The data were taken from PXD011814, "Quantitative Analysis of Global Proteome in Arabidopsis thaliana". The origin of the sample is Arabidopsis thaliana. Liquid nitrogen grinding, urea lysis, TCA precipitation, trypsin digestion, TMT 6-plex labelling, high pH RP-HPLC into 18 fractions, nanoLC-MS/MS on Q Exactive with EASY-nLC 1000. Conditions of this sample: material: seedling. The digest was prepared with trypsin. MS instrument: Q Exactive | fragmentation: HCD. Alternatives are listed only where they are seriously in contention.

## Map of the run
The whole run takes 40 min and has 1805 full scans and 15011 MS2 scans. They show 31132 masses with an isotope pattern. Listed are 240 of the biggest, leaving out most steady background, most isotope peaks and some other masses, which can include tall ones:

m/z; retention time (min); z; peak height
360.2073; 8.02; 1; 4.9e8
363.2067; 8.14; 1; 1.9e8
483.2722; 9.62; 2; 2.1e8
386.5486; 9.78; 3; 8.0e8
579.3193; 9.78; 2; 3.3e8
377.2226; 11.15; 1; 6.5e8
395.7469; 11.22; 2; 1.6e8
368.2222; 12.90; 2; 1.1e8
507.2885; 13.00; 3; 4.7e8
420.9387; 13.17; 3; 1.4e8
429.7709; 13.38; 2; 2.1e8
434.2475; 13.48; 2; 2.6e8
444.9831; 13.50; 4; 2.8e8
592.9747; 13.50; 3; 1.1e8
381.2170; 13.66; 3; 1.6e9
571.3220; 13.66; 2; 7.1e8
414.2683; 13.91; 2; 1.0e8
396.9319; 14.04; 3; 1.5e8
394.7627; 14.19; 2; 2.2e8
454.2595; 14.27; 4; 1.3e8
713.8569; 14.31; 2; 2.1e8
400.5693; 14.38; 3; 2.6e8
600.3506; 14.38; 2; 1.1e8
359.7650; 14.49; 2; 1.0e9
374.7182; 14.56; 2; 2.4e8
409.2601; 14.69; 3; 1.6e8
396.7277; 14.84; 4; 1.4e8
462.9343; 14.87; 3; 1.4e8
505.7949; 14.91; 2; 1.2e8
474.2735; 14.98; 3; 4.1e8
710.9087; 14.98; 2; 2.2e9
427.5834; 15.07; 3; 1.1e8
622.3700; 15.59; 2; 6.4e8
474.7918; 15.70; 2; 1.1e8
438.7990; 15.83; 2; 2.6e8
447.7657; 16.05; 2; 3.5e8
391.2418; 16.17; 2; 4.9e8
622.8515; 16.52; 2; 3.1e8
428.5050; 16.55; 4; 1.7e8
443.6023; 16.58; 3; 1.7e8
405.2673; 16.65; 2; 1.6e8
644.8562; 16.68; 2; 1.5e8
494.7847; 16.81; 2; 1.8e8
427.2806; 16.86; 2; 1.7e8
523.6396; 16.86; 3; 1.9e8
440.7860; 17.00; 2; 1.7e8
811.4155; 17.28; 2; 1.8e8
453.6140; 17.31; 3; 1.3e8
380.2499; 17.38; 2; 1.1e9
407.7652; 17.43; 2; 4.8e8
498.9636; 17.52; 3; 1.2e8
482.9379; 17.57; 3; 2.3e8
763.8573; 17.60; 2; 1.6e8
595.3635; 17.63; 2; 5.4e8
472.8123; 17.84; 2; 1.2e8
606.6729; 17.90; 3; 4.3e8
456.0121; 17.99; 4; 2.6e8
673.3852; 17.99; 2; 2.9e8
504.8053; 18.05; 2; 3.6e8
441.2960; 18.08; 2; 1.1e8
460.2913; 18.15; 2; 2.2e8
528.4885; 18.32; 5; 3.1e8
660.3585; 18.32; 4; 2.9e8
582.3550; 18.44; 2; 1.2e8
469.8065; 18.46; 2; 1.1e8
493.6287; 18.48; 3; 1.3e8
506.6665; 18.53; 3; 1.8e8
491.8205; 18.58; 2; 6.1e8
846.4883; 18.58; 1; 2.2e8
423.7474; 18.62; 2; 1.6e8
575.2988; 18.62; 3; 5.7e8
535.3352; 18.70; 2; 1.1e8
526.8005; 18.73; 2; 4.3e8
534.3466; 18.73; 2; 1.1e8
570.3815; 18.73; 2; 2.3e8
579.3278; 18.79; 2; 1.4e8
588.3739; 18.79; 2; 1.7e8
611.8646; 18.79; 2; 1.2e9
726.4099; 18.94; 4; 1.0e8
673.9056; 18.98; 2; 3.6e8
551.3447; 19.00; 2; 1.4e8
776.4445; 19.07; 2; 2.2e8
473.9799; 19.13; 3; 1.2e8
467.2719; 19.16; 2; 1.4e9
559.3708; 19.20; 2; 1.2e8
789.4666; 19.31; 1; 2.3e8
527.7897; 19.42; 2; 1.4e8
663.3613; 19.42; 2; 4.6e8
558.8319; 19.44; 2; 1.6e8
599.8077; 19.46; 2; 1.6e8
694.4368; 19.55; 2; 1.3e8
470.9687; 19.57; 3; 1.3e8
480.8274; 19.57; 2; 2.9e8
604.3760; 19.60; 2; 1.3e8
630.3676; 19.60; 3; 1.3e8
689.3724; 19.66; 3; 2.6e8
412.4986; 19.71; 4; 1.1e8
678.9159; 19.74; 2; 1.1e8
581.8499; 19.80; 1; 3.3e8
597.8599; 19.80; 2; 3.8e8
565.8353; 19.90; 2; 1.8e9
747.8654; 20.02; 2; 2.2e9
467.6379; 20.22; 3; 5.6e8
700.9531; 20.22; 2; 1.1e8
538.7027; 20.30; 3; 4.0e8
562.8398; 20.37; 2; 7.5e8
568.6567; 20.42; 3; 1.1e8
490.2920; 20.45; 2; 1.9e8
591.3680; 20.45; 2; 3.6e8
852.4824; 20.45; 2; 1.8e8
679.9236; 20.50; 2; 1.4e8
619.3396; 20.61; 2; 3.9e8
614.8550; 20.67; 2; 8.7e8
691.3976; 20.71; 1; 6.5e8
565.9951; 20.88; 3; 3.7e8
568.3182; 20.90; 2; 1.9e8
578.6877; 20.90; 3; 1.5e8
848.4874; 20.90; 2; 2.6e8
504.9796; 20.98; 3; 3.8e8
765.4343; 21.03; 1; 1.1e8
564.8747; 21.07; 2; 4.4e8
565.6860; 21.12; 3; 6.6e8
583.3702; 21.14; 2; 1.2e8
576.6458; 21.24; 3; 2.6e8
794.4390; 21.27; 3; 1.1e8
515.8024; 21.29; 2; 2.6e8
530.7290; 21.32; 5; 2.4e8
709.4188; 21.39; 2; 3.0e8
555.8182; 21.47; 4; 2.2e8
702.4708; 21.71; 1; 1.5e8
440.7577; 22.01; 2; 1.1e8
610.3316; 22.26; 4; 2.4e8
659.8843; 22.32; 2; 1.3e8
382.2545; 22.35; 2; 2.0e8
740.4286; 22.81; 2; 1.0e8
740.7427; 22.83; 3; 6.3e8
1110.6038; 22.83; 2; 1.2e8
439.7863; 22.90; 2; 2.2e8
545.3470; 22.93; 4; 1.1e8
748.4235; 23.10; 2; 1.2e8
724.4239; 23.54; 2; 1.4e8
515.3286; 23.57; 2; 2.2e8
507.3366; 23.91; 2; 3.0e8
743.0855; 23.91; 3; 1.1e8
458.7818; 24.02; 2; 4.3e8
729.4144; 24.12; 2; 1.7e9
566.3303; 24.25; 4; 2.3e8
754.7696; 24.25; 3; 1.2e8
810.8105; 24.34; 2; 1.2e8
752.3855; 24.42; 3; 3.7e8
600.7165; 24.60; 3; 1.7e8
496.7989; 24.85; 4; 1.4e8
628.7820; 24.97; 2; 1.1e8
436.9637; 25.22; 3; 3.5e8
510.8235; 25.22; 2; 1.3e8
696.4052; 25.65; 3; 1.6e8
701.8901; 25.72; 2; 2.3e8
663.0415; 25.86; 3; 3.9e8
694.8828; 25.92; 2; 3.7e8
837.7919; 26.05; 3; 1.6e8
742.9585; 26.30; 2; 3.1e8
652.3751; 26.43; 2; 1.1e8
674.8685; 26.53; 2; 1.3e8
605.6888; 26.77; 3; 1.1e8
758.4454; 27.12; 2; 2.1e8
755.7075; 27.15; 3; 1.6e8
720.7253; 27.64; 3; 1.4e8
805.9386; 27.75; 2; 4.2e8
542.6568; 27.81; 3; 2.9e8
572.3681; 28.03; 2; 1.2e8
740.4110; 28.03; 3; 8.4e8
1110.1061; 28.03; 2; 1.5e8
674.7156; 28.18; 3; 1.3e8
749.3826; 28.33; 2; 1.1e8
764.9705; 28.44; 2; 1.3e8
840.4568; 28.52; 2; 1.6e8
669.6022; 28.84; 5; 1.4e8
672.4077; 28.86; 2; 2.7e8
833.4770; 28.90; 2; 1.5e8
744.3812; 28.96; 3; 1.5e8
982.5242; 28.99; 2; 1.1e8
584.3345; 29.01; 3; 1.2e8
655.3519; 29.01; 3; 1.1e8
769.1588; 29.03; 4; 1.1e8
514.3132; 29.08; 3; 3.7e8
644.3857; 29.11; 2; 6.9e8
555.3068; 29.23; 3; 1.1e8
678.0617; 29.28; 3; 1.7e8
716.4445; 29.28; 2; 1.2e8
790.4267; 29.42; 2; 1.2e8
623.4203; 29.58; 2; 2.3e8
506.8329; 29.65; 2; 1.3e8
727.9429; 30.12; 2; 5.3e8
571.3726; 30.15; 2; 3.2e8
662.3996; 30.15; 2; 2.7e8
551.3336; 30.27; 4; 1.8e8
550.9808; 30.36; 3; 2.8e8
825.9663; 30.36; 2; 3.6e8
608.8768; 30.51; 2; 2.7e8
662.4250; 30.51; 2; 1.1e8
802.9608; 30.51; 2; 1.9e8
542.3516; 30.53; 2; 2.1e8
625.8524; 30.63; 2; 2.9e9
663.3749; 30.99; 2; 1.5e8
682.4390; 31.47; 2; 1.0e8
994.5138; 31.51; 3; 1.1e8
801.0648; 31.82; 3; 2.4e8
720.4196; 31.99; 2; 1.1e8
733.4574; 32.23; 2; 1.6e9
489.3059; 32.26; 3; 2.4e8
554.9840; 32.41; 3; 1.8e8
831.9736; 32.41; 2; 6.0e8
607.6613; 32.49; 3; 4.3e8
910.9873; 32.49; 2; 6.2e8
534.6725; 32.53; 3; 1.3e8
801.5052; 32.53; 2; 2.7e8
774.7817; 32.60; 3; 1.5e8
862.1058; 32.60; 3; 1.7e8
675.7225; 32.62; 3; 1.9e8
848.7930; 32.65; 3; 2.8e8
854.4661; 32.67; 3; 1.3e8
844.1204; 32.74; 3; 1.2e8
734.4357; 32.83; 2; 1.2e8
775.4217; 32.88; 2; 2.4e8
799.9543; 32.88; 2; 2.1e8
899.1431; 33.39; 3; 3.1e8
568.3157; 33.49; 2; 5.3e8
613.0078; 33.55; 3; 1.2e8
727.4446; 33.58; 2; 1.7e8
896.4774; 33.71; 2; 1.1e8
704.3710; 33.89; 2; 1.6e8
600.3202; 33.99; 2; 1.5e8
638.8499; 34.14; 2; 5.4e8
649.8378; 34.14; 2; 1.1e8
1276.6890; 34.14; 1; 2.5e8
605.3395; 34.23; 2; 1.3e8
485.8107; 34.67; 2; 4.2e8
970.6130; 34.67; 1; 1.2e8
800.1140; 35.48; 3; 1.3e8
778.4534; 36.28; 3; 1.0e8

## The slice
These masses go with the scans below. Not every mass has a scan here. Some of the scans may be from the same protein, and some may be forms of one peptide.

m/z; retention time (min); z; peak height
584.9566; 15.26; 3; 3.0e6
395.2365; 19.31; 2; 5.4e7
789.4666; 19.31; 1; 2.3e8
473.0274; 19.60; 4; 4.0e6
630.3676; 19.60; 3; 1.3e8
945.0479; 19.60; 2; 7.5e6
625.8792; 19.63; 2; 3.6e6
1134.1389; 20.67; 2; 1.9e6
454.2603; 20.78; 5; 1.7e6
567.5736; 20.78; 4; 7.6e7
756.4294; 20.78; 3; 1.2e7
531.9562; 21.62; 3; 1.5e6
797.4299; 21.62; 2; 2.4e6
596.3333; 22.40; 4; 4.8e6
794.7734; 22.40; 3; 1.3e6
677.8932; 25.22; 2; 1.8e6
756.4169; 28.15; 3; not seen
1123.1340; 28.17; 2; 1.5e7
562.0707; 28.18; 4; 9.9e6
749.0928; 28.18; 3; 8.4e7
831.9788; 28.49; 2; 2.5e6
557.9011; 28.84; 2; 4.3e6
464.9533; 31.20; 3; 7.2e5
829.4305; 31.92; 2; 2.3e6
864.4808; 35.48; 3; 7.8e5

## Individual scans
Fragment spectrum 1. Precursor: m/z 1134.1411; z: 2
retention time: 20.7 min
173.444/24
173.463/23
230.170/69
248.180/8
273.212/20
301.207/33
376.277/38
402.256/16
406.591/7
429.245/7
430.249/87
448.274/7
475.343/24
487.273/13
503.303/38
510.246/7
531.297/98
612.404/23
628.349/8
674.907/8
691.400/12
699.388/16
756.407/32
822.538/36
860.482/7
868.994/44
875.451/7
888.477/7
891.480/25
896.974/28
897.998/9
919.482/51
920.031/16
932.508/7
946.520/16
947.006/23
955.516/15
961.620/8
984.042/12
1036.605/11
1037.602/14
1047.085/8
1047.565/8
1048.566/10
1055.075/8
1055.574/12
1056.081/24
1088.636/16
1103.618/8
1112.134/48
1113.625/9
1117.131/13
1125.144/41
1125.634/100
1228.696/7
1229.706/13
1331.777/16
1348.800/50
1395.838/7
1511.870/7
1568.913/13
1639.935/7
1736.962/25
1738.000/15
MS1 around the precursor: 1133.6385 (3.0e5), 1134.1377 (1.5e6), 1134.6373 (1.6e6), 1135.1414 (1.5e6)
Interpretation: [+229.1629]-AETPAGYPC[+57.0215]IRPIHVK[+229.1629]
Match confidence: 0.99
Peak assignments: 376.277 y1, 475.343 y2, 612.404 y3, 822.538 y5, 1348.800 y9, 674.907 y9 2+, 1511.870 y10, 1568.913 y11, 1639.935 y12, 1736.962 y13, 868.994 y13 2+, 984.042 y15 2+, 301.207 b1, 430.249 b2, 531.297 b3, 628.349 b4, 699.388 b5, 756.407 b6, 919.482 b7, 896.974 b14 2+, 961.620 y6-NH3, 1331.777 y9-NH3, 860.482 y13-NH3 2+, 273.212 a1, 402.256 a2, 503.303 a3, 891.480 a7, 1125.144 p-H2O 2+, 1125.634 p-NH3 2+, 230.170 tag ion

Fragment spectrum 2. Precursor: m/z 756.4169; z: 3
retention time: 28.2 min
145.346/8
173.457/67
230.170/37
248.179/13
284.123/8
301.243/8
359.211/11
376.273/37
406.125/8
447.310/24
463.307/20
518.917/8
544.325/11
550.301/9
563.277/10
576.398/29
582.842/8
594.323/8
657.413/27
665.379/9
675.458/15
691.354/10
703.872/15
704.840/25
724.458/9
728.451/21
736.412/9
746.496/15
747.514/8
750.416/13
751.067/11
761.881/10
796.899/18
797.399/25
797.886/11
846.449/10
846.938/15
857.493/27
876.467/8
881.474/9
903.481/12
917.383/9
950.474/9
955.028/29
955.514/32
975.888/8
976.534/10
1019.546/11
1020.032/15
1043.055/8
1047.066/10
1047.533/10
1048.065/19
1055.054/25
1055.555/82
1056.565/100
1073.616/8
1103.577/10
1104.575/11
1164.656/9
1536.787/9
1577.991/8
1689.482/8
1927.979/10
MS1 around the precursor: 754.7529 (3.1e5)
Interpretation: [+229.1629]-EFANQGVQPGELAVISK[+229.1629] with a sodium ion in place of a proton (+21.982 Da) (unlocalised)
Match confidence: 0.90
Peak assignments: 376.273 y1, 463.307 y2, 576.398 y3, 675.458 y4, 746.496 y5, 582.842 y9 2+, 881.474 y15 2+, 955.028 y16 2+, 359.211 b1, 691.354 b4, 1103.577 b8, 750.416 p-H2O 3+, 230.170 tag ion, 1104.575 b8 isotope

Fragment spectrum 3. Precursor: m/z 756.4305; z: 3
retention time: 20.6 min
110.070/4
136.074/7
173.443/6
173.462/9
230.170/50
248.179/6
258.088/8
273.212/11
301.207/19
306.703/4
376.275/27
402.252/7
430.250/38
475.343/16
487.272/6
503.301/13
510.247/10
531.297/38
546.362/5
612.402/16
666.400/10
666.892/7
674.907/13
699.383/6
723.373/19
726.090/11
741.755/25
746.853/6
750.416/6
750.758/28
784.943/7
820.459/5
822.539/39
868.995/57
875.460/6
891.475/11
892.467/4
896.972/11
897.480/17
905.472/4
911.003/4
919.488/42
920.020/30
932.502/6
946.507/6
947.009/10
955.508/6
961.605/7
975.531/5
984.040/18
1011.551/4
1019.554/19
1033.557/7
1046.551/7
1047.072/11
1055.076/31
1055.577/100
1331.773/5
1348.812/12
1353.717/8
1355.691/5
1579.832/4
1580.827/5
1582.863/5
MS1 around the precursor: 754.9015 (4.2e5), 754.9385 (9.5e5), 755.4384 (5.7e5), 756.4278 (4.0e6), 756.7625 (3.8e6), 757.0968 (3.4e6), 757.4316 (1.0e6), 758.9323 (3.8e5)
The same neutral mass as scan 1, at another charge and at about the same time. Recurring here: that scan's y1, y2, y3, y5, y9, y9 2+, y13 2+ and y15 2+.
Interpretation: [+229.1629]-AETPAGYPC[+57.0215]IRPIHVK[+229.1629]
Match confidence: 0.99
Peak assignments: 376.275 y1, 475.343 y2, 612.402 y3, 306.703 y3 2+, 822.539 y5, 546.362 y7 2+, 1348.812 y9, 674.907 y9 2+, 784.943 y11 2+, 868.995 y13 2+, 984.040 y15 2+, 301.207 b1, 430.250 b2, 531.297 b3, 699.383 b5, 723.373 b11 2+, 896.972 b14 2+, 946.507 b15 2+, 961.605 y6-NH3, 1331.773 y9-NH3, 666.400 y9-NH3 2+, 911.003 y14-NH3 2+, 975.531 y15-NH3 2+, 273.212 a1, 402.252 a2, 503.301 a3, 750.758 p-NH3 3+, 258.088 internal PC[+57.0215], 110.070 Imm-H, 136.074 Imm-Y, 230.170 tag ion, 897.480 b14 2+ isotope, 947.009 b15 2+ isotope

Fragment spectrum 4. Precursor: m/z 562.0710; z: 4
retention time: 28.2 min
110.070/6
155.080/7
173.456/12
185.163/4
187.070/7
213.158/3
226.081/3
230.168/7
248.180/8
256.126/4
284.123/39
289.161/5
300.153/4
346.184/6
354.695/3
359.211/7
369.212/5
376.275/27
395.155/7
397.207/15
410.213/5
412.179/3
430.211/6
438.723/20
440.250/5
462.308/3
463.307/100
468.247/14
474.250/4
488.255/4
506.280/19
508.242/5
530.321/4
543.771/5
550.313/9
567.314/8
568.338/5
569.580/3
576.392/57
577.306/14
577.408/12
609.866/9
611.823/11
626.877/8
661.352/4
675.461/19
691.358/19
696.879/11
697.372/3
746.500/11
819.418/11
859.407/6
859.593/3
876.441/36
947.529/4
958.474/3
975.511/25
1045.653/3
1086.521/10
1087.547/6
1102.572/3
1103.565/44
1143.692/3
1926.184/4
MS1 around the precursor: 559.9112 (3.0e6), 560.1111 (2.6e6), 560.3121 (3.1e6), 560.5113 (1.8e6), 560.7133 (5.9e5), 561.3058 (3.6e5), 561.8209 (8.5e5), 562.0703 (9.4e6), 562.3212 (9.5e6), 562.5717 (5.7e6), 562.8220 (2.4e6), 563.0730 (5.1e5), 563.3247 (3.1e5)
Compared with scan 2, the neutral mass is about 21.97 Da lighter. Shared peaks include that scan's b1, b4, b8, y1, y2, y3, y4 and y5.
Interpretation: [+229.1629]-EFANQGVQPGELAVISK[+229.1629]
Match confidence: 0.99
Peak assignments: 376.275 y1, 463.307 y2, 576.392 y3, 675.461 y4, 746.500 y5, 1045.653 y8, 359.211 b1, 506.280 b2, 691.358 b4, 819.418 b5, 876.441 b6, 975.511 b7, 1103.565 b8, 626.877 y10-H2O 2+, 859.407 b6-NH3, 958.474 b7-NH3, 155.080 internal PG, 185.163 internal VI-CO, 187.070 internal GE, 213.158 internal VI, 284.123 internal PGE, 300.153 internal GEL, 397.207 internal PGEL, 412.179 internal QPGE, 468.247 internal PGELA, 567.314 internal PGELAV, 230.168 tag ion

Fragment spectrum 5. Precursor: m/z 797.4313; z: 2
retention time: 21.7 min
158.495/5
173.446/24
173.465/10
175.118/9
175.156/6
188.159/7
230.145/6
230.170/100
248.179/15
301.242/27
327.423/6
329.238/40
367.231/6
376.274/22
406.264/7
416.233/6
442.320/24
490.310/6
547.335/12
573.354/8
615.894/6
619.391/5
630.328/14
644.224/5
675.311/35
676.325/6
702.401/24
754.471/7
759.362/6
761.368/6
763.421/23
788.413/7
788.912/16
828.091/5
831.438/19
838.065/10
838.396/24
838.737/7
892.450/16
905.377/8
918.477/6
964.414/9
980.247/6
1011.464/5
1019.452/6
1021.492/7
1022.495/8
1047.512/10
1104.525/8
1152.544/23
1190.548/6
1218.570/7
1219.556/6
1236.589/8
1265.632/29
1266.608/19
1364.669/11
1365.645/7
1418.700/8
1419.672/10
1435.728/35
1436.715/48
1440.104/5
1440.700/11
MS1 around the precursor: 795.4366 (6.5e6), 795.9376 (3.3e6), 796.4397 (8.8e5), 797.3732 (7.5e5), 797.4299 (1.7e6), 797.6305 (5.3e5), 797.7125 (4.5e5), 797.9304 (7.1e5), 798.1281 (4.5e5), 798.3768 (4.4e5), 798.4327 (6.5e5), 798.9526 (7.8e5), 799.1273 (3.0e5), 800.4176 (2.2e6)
Interpretation: [+229.1629]-VLMEESEGNK[+229.1629]
Match confidence: 0.99
Peak assignments: 376.274 y1, 490.310 y2, 547.335 y3, 763.421 y5, 892.450 y6, 1021.492 y7, 1152.544 y8, 1265.632 y9, 329.238 b1, 442.320 b2, 573.354 b3, 702.401 b4, 831.438 b5, 918.477 b6, 1047.512 b7, 1104.525 b8, 1218.570 b9, 301.242 a1, 788.413 p-H2O 2+, 788.912 p-NH3 2+, 230.170 tag ion, 1022.495 y7 isotope

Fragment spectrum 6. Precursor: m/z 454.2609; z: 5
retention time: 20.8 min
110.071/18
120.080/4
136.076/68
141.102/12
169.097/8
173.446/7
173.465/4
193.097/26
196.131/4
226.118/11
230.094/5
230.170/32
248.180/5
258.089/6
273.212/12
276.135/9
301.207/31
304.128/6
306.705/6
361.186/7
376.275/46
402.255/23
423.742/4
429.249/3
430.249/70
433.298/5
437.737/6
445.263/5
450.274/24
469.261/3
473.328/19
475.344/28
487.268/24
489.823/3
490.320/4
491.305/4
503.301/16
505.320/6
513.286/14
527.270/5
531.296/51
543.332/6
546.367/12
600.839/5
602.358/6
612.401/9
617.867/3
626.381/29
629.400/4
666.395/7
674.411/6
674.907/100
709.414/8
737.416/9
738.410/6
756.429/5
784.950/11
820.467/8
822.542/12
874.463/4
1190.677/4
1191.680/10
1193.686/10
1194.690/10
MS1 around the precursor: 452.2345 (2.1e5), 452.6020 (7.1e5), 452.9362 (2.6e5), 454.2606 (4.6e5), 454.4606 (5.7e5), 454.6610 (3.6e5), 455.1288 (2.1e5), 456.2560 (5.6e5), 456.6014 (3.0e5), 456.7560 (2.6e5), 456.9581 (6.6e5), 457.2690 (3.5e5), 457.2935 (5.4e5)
The same neutral mass as scan 1, in a different charge state and at about the same time. The peaks in common include that scan's b1, b2, b3, y1, y2, y3, y5 and y9 2+.
Interpretation: [+229.1629]-AETPAGYPC[+57.0215]IRPIHVK[+229.1629]
Match confidence: 0.99
Peak assignments: 376.275 y1, 475.344 y2, 612.401 y3, 306.705 y3 2+, 822.542 y5, 489.823 y6 2+, 546.367 y7 2+, 626.381 y8 2+, 674.907 y9 2+, 450.274 y9 3+, 784.950 y11 2+, 820.467 y12 2+, 301.207 b1, 430.249 b2, 531.296 b3, 617.867 y8-NH3 2+, 666.395 y9-NH3 2+, 513.286 b3-H2O, 273.212 a1, 402.255 a2, 503.301 a3, 756.429 p 3+, 141.102 internal PA-CO, 169.097 internal PA, 226.118 internal PAG, 230.094 internal PC[+57.0215]-CO, 258.089 internal PC[+57.0215], 737.416 internal PC[+57.0215]IRPI, 110.071 Imm-H, 136.076 Imm-Y, 230.170 tag ion, 490.320 y6 2+ isotope

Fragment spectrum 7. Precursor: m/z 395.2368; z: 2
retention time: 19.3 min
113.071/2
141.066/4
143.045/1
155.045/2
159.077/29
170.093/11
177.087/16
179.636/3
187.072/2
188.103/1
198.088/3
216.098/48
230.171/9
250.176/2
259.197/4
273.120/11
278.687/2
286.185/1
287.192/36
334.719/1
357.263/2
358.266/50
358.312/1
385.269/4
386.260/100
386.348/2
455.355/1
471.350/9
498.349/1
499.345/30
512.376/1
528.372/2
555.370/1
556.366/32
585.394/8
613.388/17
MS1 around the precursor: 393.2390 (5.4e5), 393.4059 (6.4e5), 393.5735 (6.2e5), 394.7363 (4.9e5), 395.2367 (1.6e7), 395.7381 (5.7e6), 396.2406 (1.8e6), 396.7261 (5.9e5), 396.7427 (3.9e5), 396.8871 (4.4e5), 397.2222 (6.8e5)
Interpretation: [+229.1629]-GVLGGTG
Match confidence: 0.95
Peak assignments: 177.087 y2, 287.192 b1, 386.260 b2, 499.345 b3, 556.366 b4, 613.388 b5, 159.077 y2-H2O, 216.098 y3-H2O, 273.120 y4-H2O, 259.197 a1, 358.266 a2, 471.350 a3, 528.372 a4, 585.394 a5, 230.171 tag ion

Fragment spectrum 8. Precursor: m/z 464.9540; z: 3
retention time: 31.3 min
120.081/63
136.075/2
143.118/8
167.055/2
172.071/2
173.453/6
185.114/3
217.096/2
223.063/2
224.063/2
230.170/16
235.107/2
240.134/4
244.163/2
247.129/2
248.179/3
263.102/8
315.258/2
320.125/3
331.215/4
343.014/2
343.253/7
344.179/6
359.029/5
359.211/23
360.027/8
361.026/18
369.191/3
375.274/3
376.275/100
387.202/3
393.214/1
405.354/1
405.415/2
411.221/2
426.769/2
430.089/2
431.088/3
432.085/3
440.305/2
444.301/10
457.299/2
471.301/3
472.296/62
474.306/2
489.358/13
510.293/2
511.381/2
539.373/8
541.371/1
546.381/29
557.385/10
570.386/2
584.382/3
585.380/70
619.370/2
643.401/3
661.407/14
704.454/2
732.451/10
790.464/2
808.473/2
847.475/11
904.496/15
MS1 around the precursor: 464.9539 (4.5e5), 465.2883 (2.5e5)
Interpretation: [+229.1629]-ELLFDGIK[+229.1629]
Match confidence: 0.99
Peak assignments: 376.275 y1, 489.358 y2, 546.381 y3, 661.407 y4, 808.473 y5, 359.211 b1, 472.296 b2, 585.380 b3, 732.451 b4, 847.475 b5, 904.496 b6, 643.401 y4-H2O, 790.464 y5-H2O, 331.215 a1, 444.301 a2, 557.385 a3, 704.454 a4, 235.107 internal FD-CO, 263.102 internal FD, 320.125 internal FDG, 120.081 Imm-F, 230.170 tag ion

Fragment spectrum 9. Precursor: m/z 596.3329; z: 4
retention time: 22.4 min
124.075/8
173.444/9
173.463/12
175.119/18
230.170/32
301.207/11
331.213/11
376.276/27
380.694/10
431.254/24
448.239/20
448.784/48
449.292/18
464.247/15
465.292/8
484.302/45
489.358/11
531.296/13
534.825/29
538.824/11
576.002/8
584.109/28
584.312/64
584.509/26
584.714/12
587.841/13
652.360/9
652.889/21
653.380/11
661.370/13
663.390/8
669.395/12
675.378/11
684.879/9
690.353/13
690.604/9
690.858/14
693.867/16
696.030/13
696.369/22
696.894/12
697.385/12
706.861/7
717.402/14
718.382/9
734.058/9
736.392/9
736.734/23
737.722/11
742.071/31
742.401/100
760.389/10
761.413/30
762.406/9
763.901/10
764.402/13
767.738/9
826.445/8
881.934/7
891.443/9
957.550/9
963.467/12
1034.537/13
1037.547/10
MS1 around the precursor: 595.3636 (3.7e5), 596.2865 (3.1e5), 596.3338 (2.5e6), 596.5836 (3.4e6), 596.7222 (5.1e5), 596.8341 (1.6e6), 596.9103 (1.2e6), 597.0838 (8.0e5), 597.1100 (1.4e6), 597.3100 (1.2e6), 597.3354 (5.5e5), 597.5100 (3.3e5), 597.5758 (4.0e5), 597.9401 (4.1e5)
Interpretation: [+229.1629]-ESEK[+229.1629]ELFAEAEK[+229.1629]ER
Match confidence: 0.99
Peak assignments: 175.119 y1, 331.213 y3 2+, 431.254 y5 2+, 675.378 y13 3+, 531.296 b5 2+, 587.841 b6 2+, 661.370 b7 2+, 696.894 b8 2+, 761.413 b9 2+, 736.734 b13 3+, 652.360 b7-H2O 2+, 230.170 tag ion

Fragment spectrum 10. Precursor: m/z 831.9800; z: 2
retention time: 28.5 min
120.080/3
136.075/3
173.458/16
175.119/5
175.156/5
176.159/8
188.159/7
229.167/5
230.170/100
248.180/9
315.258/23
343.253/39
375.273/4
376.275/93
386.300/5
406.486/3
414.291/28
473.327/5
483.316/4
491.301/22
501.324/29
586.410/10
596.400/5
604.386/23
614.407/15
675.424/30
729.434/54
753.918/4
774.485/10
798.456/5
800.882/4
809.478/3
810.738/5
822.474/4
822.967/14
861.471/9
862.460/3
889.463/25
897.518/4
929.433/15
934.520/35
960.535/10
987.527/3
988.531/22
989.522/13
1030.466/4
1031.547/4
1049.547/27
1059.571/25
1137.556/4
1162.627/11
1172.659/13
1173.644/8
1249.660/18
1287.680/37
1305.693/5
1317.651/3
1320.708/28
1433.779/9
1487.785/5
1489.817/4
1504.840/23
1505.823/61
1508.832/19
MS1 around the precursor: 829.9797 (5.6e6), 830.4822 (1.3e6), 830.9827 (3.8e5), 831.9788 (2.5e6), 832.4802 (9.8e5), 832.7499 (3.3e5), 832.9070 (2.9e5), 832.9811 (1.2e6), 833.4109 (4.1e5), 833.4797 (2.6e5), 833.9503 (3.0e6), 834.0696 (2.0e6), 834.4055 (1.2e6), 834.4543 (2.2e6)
Interpretation: [+229.1629]-LASIDC[+57.0215]VALDK[+229.1629]
Match confidence: 0.99
Peak assignments: 376.275 y1, 491.301 y2, 604.386 y3, 675.424 y4, 774.485 y5, 934.520 y6, 1049.547 y7, 1162.627 y8, 1249.660 y9, 1320.708 y10, 343.253 b1, 414.291 b2, 501.324 b3, 614.407 b4, 729.434 b5, 889.463 b6, 988.531 b7, 1059.571 b8, 1172.659 b9, 1287.680 b10, 1031.547 y7-H2O, 483.316 b3-H2O, 596.400 b4-H2O, 315.258 a1, 386.300 a2, 473.327 a3, 586.410 a4, 861.471 a6, 960.535 a7, 822.967 p-H2O 2+, 230.170 tag ion

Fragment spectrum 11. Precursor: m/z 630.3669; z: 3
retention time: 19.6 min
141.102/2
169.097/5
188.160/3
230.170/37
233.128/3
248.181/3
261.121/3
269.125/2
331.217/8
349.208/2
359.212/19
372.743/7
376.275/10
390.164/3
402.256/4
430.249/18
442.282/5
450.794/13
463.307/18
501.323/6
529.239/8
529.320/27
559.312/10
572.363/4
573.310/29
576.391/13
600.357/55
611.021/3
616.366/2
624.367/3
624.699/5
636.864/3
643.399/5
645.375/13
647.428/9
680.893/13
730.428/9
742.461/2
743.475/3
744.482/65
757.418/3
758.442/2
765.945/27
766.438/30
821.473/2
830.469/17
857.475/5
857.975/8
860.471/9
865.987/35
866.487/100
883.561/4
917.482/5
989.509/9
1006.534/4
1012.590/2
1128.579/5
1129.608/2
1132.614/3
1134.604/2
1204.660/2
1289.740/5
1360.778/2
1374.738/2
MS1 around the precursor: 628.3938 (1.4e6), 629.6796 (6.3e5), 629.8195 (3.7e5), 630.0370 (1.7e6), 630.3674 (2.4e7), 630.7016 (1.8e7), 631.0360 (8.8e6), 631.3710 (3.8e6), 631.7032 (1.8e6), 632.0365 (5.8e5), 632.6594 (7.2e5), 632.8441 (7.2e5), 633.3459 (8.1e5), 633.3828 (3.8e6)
Interpretation: [+229.1629]-EAVAPYERPALSK[+229.1629]
Match confidence: 0.99
Peak assignments: 376.275 y1, 463.307 y2, 576.391 y3, 647.428 y4, 744.482 y5, 372.743 y5 2+, 450.794 y6 2+, 1289.740 y9, 645.375 y9 2+, 1360.778 y10, 680.893 y10 2+, 730.428 y11 2+, 765.945 y12 2+, 359.212 b1, 430.249 b2, 529.320 b3, 600.357 b4, 860.471 b6, 989.509 b7, 573.310 b8 2+, 757.418 b12 2+, 883.561 y6-NH3, 442.282 y6-NH3 2+, 1012.590 y7-NH3, 636.864 y9-NH3 2+, 1128.579 b8-NH3, 331.217 a1, 402.256 a2, 501.323 a3, 572.363 a4, 624.367 p-H2O 3+, 141.102 internal AP-CO, 169.097 internal AP, 233.128 internal PY-CO, 261.121 internal PY, 390.164 internal PYE, 230.170 tag ion, 624.699 p-H2O 3+ isotope

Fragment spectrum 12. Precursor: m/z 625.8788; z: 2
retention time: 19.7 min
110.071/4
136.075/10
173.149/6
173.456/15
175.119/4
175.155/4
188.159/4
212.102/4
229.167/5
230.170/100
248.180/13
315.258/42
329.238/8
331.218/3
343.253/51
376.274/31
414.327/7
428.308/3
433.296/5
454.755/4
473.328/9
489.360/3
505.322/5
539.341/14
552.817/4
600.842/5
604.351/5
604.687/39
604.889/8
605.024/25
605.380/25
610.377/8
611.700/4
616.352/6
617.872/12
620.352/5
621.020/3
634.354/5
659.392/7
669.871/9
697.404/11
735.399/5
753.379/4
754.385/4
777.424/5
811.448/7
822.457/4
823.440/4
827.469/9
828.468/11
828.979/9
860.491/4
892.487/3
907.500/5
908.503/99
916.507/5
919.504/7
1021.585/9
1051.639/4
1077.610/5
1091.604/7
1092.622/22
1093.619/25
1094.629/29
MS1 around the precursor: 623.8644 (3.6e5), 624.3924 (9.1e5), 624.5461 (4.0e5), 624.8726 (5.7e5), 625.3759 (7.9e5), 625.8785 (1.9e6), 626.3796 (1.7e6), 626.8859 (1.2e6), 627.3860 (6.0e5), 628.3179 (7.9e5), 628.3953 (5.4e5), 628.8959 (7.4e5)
Interpretation: [+229.1629]-IPNSAYK[+229.1629]
Match confidence: 0.99
Peak assignments: 376.274 y1, 539.341 y2, 610.377 y3, 697.404 y4, 811.448 y5, 908.503 y6, 454.755 y6 2+, 343.253 b1, 315.258 a1, 136.075 Imm-Y, 230.170 tag ion

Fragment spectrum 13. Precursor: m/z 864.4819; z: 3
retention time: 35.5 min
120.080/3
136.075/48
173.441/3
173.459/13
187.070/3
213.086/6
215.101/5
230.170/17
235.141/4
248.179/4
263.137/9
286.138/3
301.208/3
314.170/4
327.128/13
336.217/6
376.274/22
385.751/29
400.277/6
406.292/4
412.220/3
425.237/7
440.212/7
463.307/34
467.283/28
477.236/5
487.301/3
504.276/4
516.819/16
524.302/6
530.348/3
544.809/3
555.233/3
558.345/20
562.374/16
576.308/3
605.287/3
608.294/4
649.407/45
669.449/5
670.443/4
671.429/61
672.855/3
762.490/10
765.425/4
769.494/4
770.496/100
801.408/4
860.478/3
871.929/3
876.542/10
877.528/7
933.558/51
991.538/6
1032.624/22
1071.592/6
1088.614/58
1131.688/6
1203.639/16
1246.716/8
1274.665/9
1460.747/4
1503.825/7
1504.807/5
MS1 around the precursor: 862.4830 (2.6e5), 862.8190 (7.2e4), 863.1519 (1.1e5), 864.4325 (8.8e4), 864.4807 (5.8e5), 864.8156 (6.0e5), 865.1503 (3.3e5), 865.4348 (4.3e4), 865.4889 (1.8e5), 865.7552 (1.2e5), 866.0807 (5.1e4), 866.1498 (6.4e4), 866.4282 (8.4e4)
Interpretation: [+229.1629]-AVSAIVYVVDAADPDNLSVSK[+229.1629]
Match confidence: 0.99
Peak assignments: 376.274 y1, 463.307 y2, 562.374 y3, 649.407 y4, 762.490 y5, 876.542 y6, 1088.614 y8, 544.809 y8 2+, 1203.639 y9, 1274.665 y10, 1460.747 y12, 301.208 b1, 400.277 b2, 487.301 b3, 558.345 b4, 671.429 b5, 770.496 b6, 933.558 b7, 1032.624 b8, 1131.688 b9, 1246.716 b10, 1503.825 b13, 1071.592 y8-NH3, 530.348 a4, 187.070 internal DA, 213.086 internal DP, 215.101 internal VD, 263.137 internal VY, 286.138 internal VDA, 314.170 internal VVD, 327.128 internal PDN, 440.212 internal PDNL, 477.236 internal YVVD, 136.075 Imm-Y, 230.170 tag ion

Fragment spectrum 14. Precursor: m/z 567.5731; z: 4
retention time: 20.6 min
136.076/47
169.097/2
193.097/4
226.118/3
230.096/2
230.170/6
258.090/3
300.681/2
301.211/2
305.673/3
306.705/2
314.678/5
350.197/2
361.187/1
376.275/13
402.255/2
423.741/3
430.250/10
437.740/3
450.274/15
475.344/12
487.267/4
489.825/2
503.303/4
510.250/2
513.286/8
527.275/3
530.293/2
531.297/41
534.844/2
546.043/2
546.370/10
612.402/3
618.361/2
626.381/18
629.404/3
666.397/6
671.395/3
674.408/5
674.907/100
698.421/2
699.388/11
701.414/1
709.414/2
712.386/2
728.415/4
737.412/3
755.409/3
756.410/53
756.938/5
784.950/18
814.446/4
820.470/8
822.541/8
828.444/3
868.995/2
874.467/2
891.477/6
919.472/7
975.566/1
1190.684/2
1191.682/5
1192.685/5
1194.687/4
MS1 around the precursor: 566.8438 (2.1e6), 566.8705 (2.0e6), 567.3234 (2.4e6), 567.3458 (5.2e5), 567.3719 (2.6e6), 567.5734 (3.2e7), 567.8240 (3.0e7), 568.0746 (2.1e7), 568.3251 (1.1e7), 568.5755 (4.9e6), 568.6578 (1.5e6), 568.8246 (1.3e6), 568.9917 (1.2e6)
The same neutral mass as scan 1, at another charge and at about the same time. Shared peaks include scan 1's b6, b7, y1, y2, y3, y5, y9 2+ and y13 2+.
Interpretation: [+229.1629]-AETPAGYPC[+57.0215]IRPIHVK[+229.1629]
Match confidence: 0.99
Peak assignments: 376.275 y1, 475.344 y2, 612.402 y3, 306.705 y3 2+, 822.541 y5, 489.825 y6 2+, 546.370 y7 2+, 626.381 y8 2+, 674.907 y9 2+, 450.274 y9 3+, 784.950 y11 2+, 820.470 y12 2+, 868.995 y13 2+, 301.211 b1, 430.250 b2, 531.297 b3, 699.388 b5, 756.410 b6, 919.472 b7, 828.444 b13 2+, 666.397 y9-NH3 2+, 513.286 b3-H2O, 402.255 a2, 503.303 a3, 671.395 a5, 728.415 a6, 891.477 a7, 169.097 internal PA, 226.118 internal PAG, 230.096 internal PC[+57.0215]-CO, 258.090 internal PC[+57.0215], 527.275 internal PC[+57.0215]IR, 737.412 internal PC[+57.0215]IRPI, 136.076 Imm-Y, 230.170 tag ion

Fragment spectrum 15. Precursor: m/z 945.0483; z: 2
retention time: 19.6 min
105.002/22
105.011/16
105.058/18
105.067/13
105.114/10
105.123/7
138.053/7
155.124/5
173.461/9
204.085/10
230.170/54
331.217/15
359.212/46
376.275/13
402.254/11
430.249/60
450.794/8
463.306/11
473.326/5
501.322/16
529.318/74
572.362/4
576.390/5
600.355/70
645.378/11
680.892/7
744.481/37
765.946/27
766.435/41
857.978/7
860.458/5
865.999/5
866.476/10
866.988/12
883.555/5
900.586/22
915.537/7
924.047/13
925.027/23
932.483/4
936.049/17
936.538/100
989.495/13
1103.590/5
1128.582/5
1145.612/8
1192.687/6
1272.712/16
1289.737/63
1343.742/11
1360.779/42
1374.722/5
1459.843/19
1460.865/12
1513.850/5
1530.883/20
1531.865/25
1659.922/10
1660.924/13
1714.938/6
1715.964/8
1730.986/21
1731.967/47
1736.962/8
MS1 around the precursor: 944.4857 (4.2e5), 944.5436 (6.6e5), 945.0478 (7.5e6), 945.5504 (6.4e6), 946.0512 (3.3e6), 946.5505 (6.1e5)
Same neutral mass as scan 11, in a different charge state and at about the same time. Shared peaks include scan 11's y3, y5, y6 2+, y9, y9 2+, y10, y10 2+ and y12 2+.
Interpretation: [+229.1629]-EAVAPYERPALSK[+229.1629]
Match confidence: 0.99
Peak assignments: 376.275 y1, 463.306 y2, 576.390 y3, 744.481 y5, 900.586 y6, 450.794 y6 2+, 1192.687 y8, 1289.737 y9, 645.378 y9 2+, 1360.779 y10, 680.892 y10 2+, 1459.843 y11, 1530.883 y12, 765.946 y12 2+, 359.212 b1, 430.249 b2, 529.318 b3, 600.355 b4, 1145.612 b8, 883.555 y6-NH3, 1272.712 y9-NH3, 1343.742 y10-NH3, 1128.582 b8-NH3, 331.217 a1, 402.254 a2, 501.322 a3, 572.362 a4, 936.049 p-H2O 2+, 936.538 p-NH3 2+, 230.170 tag ion

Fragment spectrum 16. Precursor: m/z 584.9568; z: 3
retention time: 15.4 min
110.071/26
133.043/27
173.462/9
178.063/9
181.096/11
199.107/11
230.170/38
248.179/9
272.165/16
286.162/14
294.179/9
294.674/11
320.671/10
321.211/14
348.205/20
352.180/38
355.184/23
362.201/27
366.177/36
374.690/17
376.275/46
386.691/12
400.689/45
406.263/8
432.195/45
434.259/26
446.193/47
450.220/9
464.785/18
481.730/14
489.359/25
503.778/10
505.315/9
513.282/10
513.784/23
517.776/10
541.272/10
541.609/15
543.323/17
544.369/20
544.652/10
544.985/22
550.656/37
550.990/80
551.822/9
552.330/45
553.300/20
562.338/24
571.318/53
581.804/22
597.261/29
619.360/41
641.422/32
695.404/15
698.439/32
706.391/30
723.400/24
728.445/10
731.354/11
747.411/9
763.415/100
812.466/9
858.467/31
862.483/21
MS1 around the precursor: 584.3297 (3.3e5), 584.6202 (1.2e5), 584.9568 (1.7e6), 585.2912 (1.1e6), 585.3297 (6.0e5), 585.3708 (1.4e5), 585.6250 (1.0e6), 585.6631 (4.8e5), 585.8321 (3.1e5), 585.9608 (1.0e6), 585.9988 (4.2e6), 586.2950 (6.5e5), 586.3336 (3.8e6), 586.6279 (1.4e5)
Interpretation: [+229.1629]-GFHC[+57.0215]C[+57.0215]VGSGGEK[+229.1629]
Match confidence: 0.99
Peak assignments: 376.275 y1, 505.315 y2, 562.338 y3, 619.360 y4, 706.391 y5, 763.415 y6, 862.483 y7, 434.259 b2, 571.318 b3, 286.162 b3 2+, 731.354 b4, 366.177 b4 2+, 446.193 b5 2+, 406.263 a2, 543.323 a3, 110.071 Imm-H, 133.043 Imm-C(cam), 230.170 tag ion

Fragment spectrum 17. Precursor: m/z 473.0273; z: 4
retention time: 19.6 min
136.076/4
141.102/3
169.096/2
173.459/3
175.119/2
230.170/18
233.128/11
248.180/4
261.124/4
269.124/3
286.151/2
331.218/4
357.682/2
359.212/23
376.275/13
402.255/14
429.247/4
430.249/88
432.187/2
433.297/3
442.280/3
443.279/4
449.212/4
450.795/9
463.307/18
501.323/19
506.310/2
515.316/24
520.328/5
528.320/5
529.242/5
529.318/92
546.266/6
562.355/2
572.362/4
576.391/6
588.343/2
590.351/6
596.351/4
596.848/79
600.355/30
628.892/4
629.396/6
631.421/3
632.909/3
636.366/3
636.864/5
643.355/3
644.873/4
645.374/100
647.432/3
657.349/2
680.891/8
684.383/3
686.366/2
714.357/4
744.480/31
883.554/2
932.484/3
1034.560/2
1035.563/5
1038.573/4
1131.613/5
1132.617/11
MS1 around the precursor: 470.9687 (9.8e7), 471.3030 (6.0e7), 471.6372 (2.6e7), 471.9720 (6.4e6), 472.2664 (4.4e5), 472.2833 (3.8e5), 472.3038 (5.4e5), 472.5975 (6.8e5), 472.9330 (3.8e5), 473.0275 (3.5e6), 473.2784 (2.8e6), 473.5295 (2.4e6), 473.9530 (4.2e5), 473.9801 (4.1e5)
Same neutral mass as scan 11, in a different charge state and at about the same time. The peaks in common include scan 11's y1, y2, y3, y4, y5, y6 2+, y9 2+ and y10 2+.
Interpretation: [+229.1629]-EAVAPYERPALSK[+229.1629]
Match confidence: 0.99
Peak assignments: 376.275 y1, 463.307 y2, 576.391 y3, 647.432 y4, 744.480 y5, 450.795 y6 2+, 515.316 y7 2+, 596.848 y8 2+, 645.374 y9 2+, 680.891 y10 2+, 359.212 b1, 430.249 b2, 529.318 b3, 600.355 b4, 883.554 y6-NH3, 442.280 y6-NH3 2+, 506.310 y7-H2O 2+, 636.366 y9-H2O 2+, 636.864 y9-NH3 2+, 331.218 a1, 402.255 a2, 501.323 a3, 572.362 a4, 141.102 internal AP-CO, 169.096 internal AP, 233.128 internal PY-CO, 261.124 internal PY, 286.151 internal ER, 449.212 internal YER, 546.266 internal PYER, 714.357 internal PYERPA, 136.076 Imm-Y, 230.170 tag ion

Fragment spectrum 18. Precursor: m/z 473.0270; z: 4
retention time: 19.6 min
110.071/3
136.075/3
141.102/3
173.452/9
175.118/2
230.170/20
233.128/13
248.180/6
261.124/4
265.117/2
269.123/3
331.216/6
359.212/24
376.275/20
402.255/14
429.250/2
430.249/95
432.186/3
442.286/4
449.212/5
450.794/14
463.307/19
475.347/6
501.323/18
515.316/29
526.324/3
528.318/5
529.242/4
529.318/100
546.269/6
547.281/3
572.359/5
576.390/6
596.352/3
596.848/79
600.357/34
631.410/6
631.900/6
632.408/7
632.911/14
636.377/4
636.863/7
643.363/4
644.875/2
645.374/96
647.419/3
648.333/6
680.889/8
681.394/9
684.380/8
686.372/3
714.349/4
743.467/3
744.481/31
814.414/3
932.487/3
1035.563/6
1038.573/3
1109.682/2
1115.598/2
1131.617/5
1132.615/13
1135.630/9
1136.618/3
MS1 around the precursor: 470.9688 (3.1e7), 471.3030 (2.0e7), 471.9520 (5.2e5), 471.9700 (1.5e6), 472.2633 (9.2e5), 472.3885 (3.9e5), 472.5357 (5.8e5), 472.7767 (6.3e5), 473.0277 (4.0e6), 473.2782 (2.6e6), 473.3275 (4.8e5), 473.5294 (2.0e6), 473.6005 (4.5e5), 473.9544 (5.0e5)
Same neutral mass as scan 11, in a different charge state and at about the same time. Shared peaks include that scan's b4, y1, y2, y3, y5, y6 2+, y9 2+ and y10 2+.
Interpretation: [+229.1629]-EAVAPYERPALSK[+229.1629]
Match confidence: 0.99
Peak assignments: 376.275 y1, 463.307 y2, 576.390 y3, 744.481 y5, 450.794 y6 2+, 515.316 y7 2+, 596.848 y8 2+, 645.374 y9 2+, 680.889 y10 2+, 359.212 b1, 430.249 b2, 529.318 b3, 600.357 b4, 442.286 y6-NH3 2+, 636.863 y9-NH3 2+, 331.216 a1, 402.255 a2, 501.323 a3, 572.359 a4, 233.128 internal PY-CO, 261.124 internal PY, 449.212 internal YER, 546.269 internal PYER, 136.075 Imm-Y, 230.170 tag ion, 681.394 y10 2+ isotope

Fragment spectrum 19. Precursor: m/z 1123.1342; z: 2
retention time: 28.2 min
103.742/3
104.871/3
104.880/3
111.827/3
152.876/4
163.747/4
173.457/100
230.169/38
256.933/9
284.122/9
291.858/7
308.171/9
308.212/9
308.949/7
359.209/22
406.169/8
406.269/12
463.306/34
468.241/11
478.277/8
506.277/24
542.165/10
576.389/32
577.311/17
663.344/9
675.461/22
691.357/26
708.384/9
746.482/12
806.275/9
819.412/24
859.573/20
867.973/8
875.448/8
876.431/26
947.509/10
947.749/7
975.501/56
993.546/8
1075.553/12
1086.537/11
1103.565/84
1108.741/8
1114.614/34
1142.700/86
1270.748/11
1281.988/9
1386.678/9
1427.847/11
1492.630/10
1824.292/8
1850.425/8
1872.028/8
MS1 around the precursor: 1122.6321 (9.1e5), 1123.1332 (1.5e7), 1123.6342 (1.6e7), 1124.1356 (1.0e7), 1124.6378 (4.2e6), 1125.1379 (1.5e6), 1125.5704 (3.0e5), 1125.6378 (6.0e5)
The same neutral mass as scan 4, in a different charge state and at about the same time. Shared peaks include that scan's b5, b6, b7, b8, y2, y3, y4 and y5.
Interpretation: [+229.1629]-EFANQGVQPGELAVISK[+229.1629]
Match confidence: 0.99
Peak assignments: 463.306 y2, 576.389 y3, 675.461 y4, 746.482 y5, 859.573 y6, 1142.700 y9, 1270.748 y10, 359.209 b1, 506.277 b2, 577.311 b3, 691.357 b4, 819.412 b5, 876.431 b6, 975.501 b7, 1103.565 b8, 1386.678 b11, 1086.537 b8-NH3, 478.277 a2, 947.509 a7, 1114.614 p-NH3 2+, 284.122 internal PGE, 468.241 internal PGELA, 230.169 tag ion

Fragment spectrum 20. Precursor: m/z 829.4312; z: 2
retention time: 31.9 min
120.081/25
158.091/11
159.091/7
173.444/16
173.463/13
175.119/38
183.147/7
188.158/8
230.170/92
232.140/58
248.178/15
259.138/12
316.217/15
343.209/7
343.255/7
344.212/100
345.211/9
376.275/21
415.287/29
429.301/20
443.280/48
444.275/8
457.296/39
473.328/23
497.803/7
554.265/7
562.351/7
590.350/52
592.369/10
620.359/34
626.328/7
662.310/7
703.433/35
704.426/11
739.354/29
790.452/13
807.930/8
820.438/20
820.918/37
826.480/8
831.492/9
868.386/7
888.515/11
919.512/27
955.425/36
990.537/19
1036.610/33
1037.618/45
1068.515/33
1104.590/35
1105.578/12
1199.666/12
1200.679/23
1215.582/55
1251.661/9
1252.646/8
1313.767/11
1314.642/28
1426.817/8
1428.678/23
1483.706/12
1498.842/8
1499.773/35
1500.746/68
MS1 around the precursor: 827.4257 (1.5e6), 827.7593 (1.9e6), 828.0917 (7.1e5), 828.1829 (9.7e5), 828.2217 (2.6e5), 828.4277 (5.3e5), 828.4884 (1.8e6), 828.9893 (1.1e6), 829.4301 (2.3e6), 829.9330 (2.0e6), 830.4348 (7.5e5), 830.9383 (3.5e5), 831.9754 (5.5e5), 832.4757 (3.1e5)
Interpretation: [+229.1629]-NVFLSEANFMTR
Match confidence: 0.99
Peak assignments: 175.119 y1, 554.265 y4, 739.354 y6, 868.386 y7, 955.425 y8, 1068.515 y9, 1215.582 y10, 1314.642 y11, 344.212 b1, 443.280 b2, 590.350 b3, 703.433 b4, 790.452 b5, 919.512 b6, 990.537 b7, 1104.590 b8, 1251.661 b9, 158.091 y1-NH3, 259.138 y2-NH3, 316.217 a1, 415.287 a2, 562.351 a3, 820.438 p-H2O 2+, 820.918 p-NH3 2+, 120.081 Imm-F, 230.170 tag ion

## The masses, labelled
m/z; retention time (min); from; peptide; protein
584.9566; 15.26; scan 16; [+229.1629]-GFHC[+57.0215]C[+57.0215]VGSGGEK[+229.1629]; MDAR1
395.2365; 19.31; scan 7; [+229.1629]-GVLGGTG; GLP1
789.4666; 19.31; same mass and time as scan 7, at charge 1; [+229.1629]-GVLGGTG; GLP1
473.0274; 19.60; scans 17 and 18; [+229.1629]-EAVAPYERPALSK[+229.1629]; MDAR1
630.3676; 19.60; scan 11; [+229.1629]-EAVAPYERPALSK[+229.1629]; MDAR1
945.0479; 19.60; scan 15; [+229.1629]-EAVAPYERPALSK[+229.1629]; MDAR1
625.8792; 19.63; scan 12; [+229.1629]-IPNSAYK[+229.1629]; CRT3
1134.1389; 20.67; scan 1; [+229.1629]-AETPAGYPC[+57.0215]IRPIHVK[+229.1629]; GLP1
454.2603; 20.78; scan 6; [+229.1629]-AETPAGYPC[+57.0215]IRPIHVK[+229.1629]; GLP1
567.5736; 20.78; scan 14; [+229.1629]-AETPAGYPC[+57.0215]IRPIHVK[+229.1629]; GLP1
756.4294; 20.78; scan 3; [+229.1629]-AETPAGYPC[+57.0215]IRPIHVK[+229.1629]; GLP1
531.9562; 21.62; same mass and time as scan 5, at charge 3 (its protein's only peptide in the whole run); [+229.1629]-VLMEESEGNK[+229.1629]; UGT76C2 (rests on one peptide)
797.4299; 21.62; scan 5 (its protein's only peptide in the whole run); [+229.1629]-VLMEESEGNK[+229.1629]; UGT76C2 (rests on one peptide)
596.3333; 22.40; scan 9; [+229.1629]-ESEK[+229.1629]ELFAEAEK[+229.1629]ER; CRT3
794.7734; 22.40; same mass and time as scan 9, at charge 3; [+229.1629]-ESEK[+229.1629]ELFAEAEK[+229.1629]ER; CRT3
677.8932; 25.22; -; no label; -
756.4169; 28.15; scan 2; [+229.1629]-EFANQGVQPGELAVISK[+229.1629] with a sodium ion in place of a proton (+21.982 Da) (unlocalised); MDAR1
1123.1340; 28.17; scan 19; [+229.1629]-EFANQGVQPGELAVISK[+229.1629]; MDAR1
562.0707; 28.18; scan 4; [+229.1629]-EFANQGVQPGELAVISK[+229.1629]; MDAR1
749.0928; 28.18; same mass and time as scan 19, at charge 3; [+229.1629]-EFANQGVQPGELAVISK[+229.1629]; MDAR1
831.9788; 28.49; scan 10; [+229.1629]-LASIDC[+57.0215]VALDK[+229.1629]; PAA2
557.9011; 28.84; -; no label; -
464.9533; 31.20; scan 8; [+229.1629]-ELLFDGIK[+229.1629]; PAA2
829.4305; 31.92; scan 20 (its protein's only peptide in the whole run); [+229.1629]-NVFLSEANFMTR; ISPE (rests on one peptide)
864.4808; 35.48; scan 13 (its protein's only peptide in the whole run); [+229.1629]-AVSAIVYVVDAADPDNLSVSK[+229.1629]; ARL8A (rests on one peptide)

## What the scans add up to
- Scans 1, 3, 6, 7 and 14: 2 peptides of Germin-like protein subfamily 3 member 1 (GLP1, P94040). These scans cover residues 30-45 and 202-208 of its 208 residues.
- Scans 2, 4, 11, 15, 16, 17, 18 and 19: 3 peptides of Monodehydroascorbate reductase 1, peroxisomal (MDAR1, Q9LFA3). These scans cover residues 23-52 and 65-76 of its 434 residues.
- Scans 8 and 10: 2 peptides of Copper-transporting ATPase PAA2, chloroplastic (PAA2, B9DFX7). These scans cover residues 234-241 and 539-549 of its 883 residues.
- Scans 9 and 12: 2 peptides of Calreticulin-3 (CRT3, O04153). These scans cover residues 276-282 and 362-375 of its 424 residues.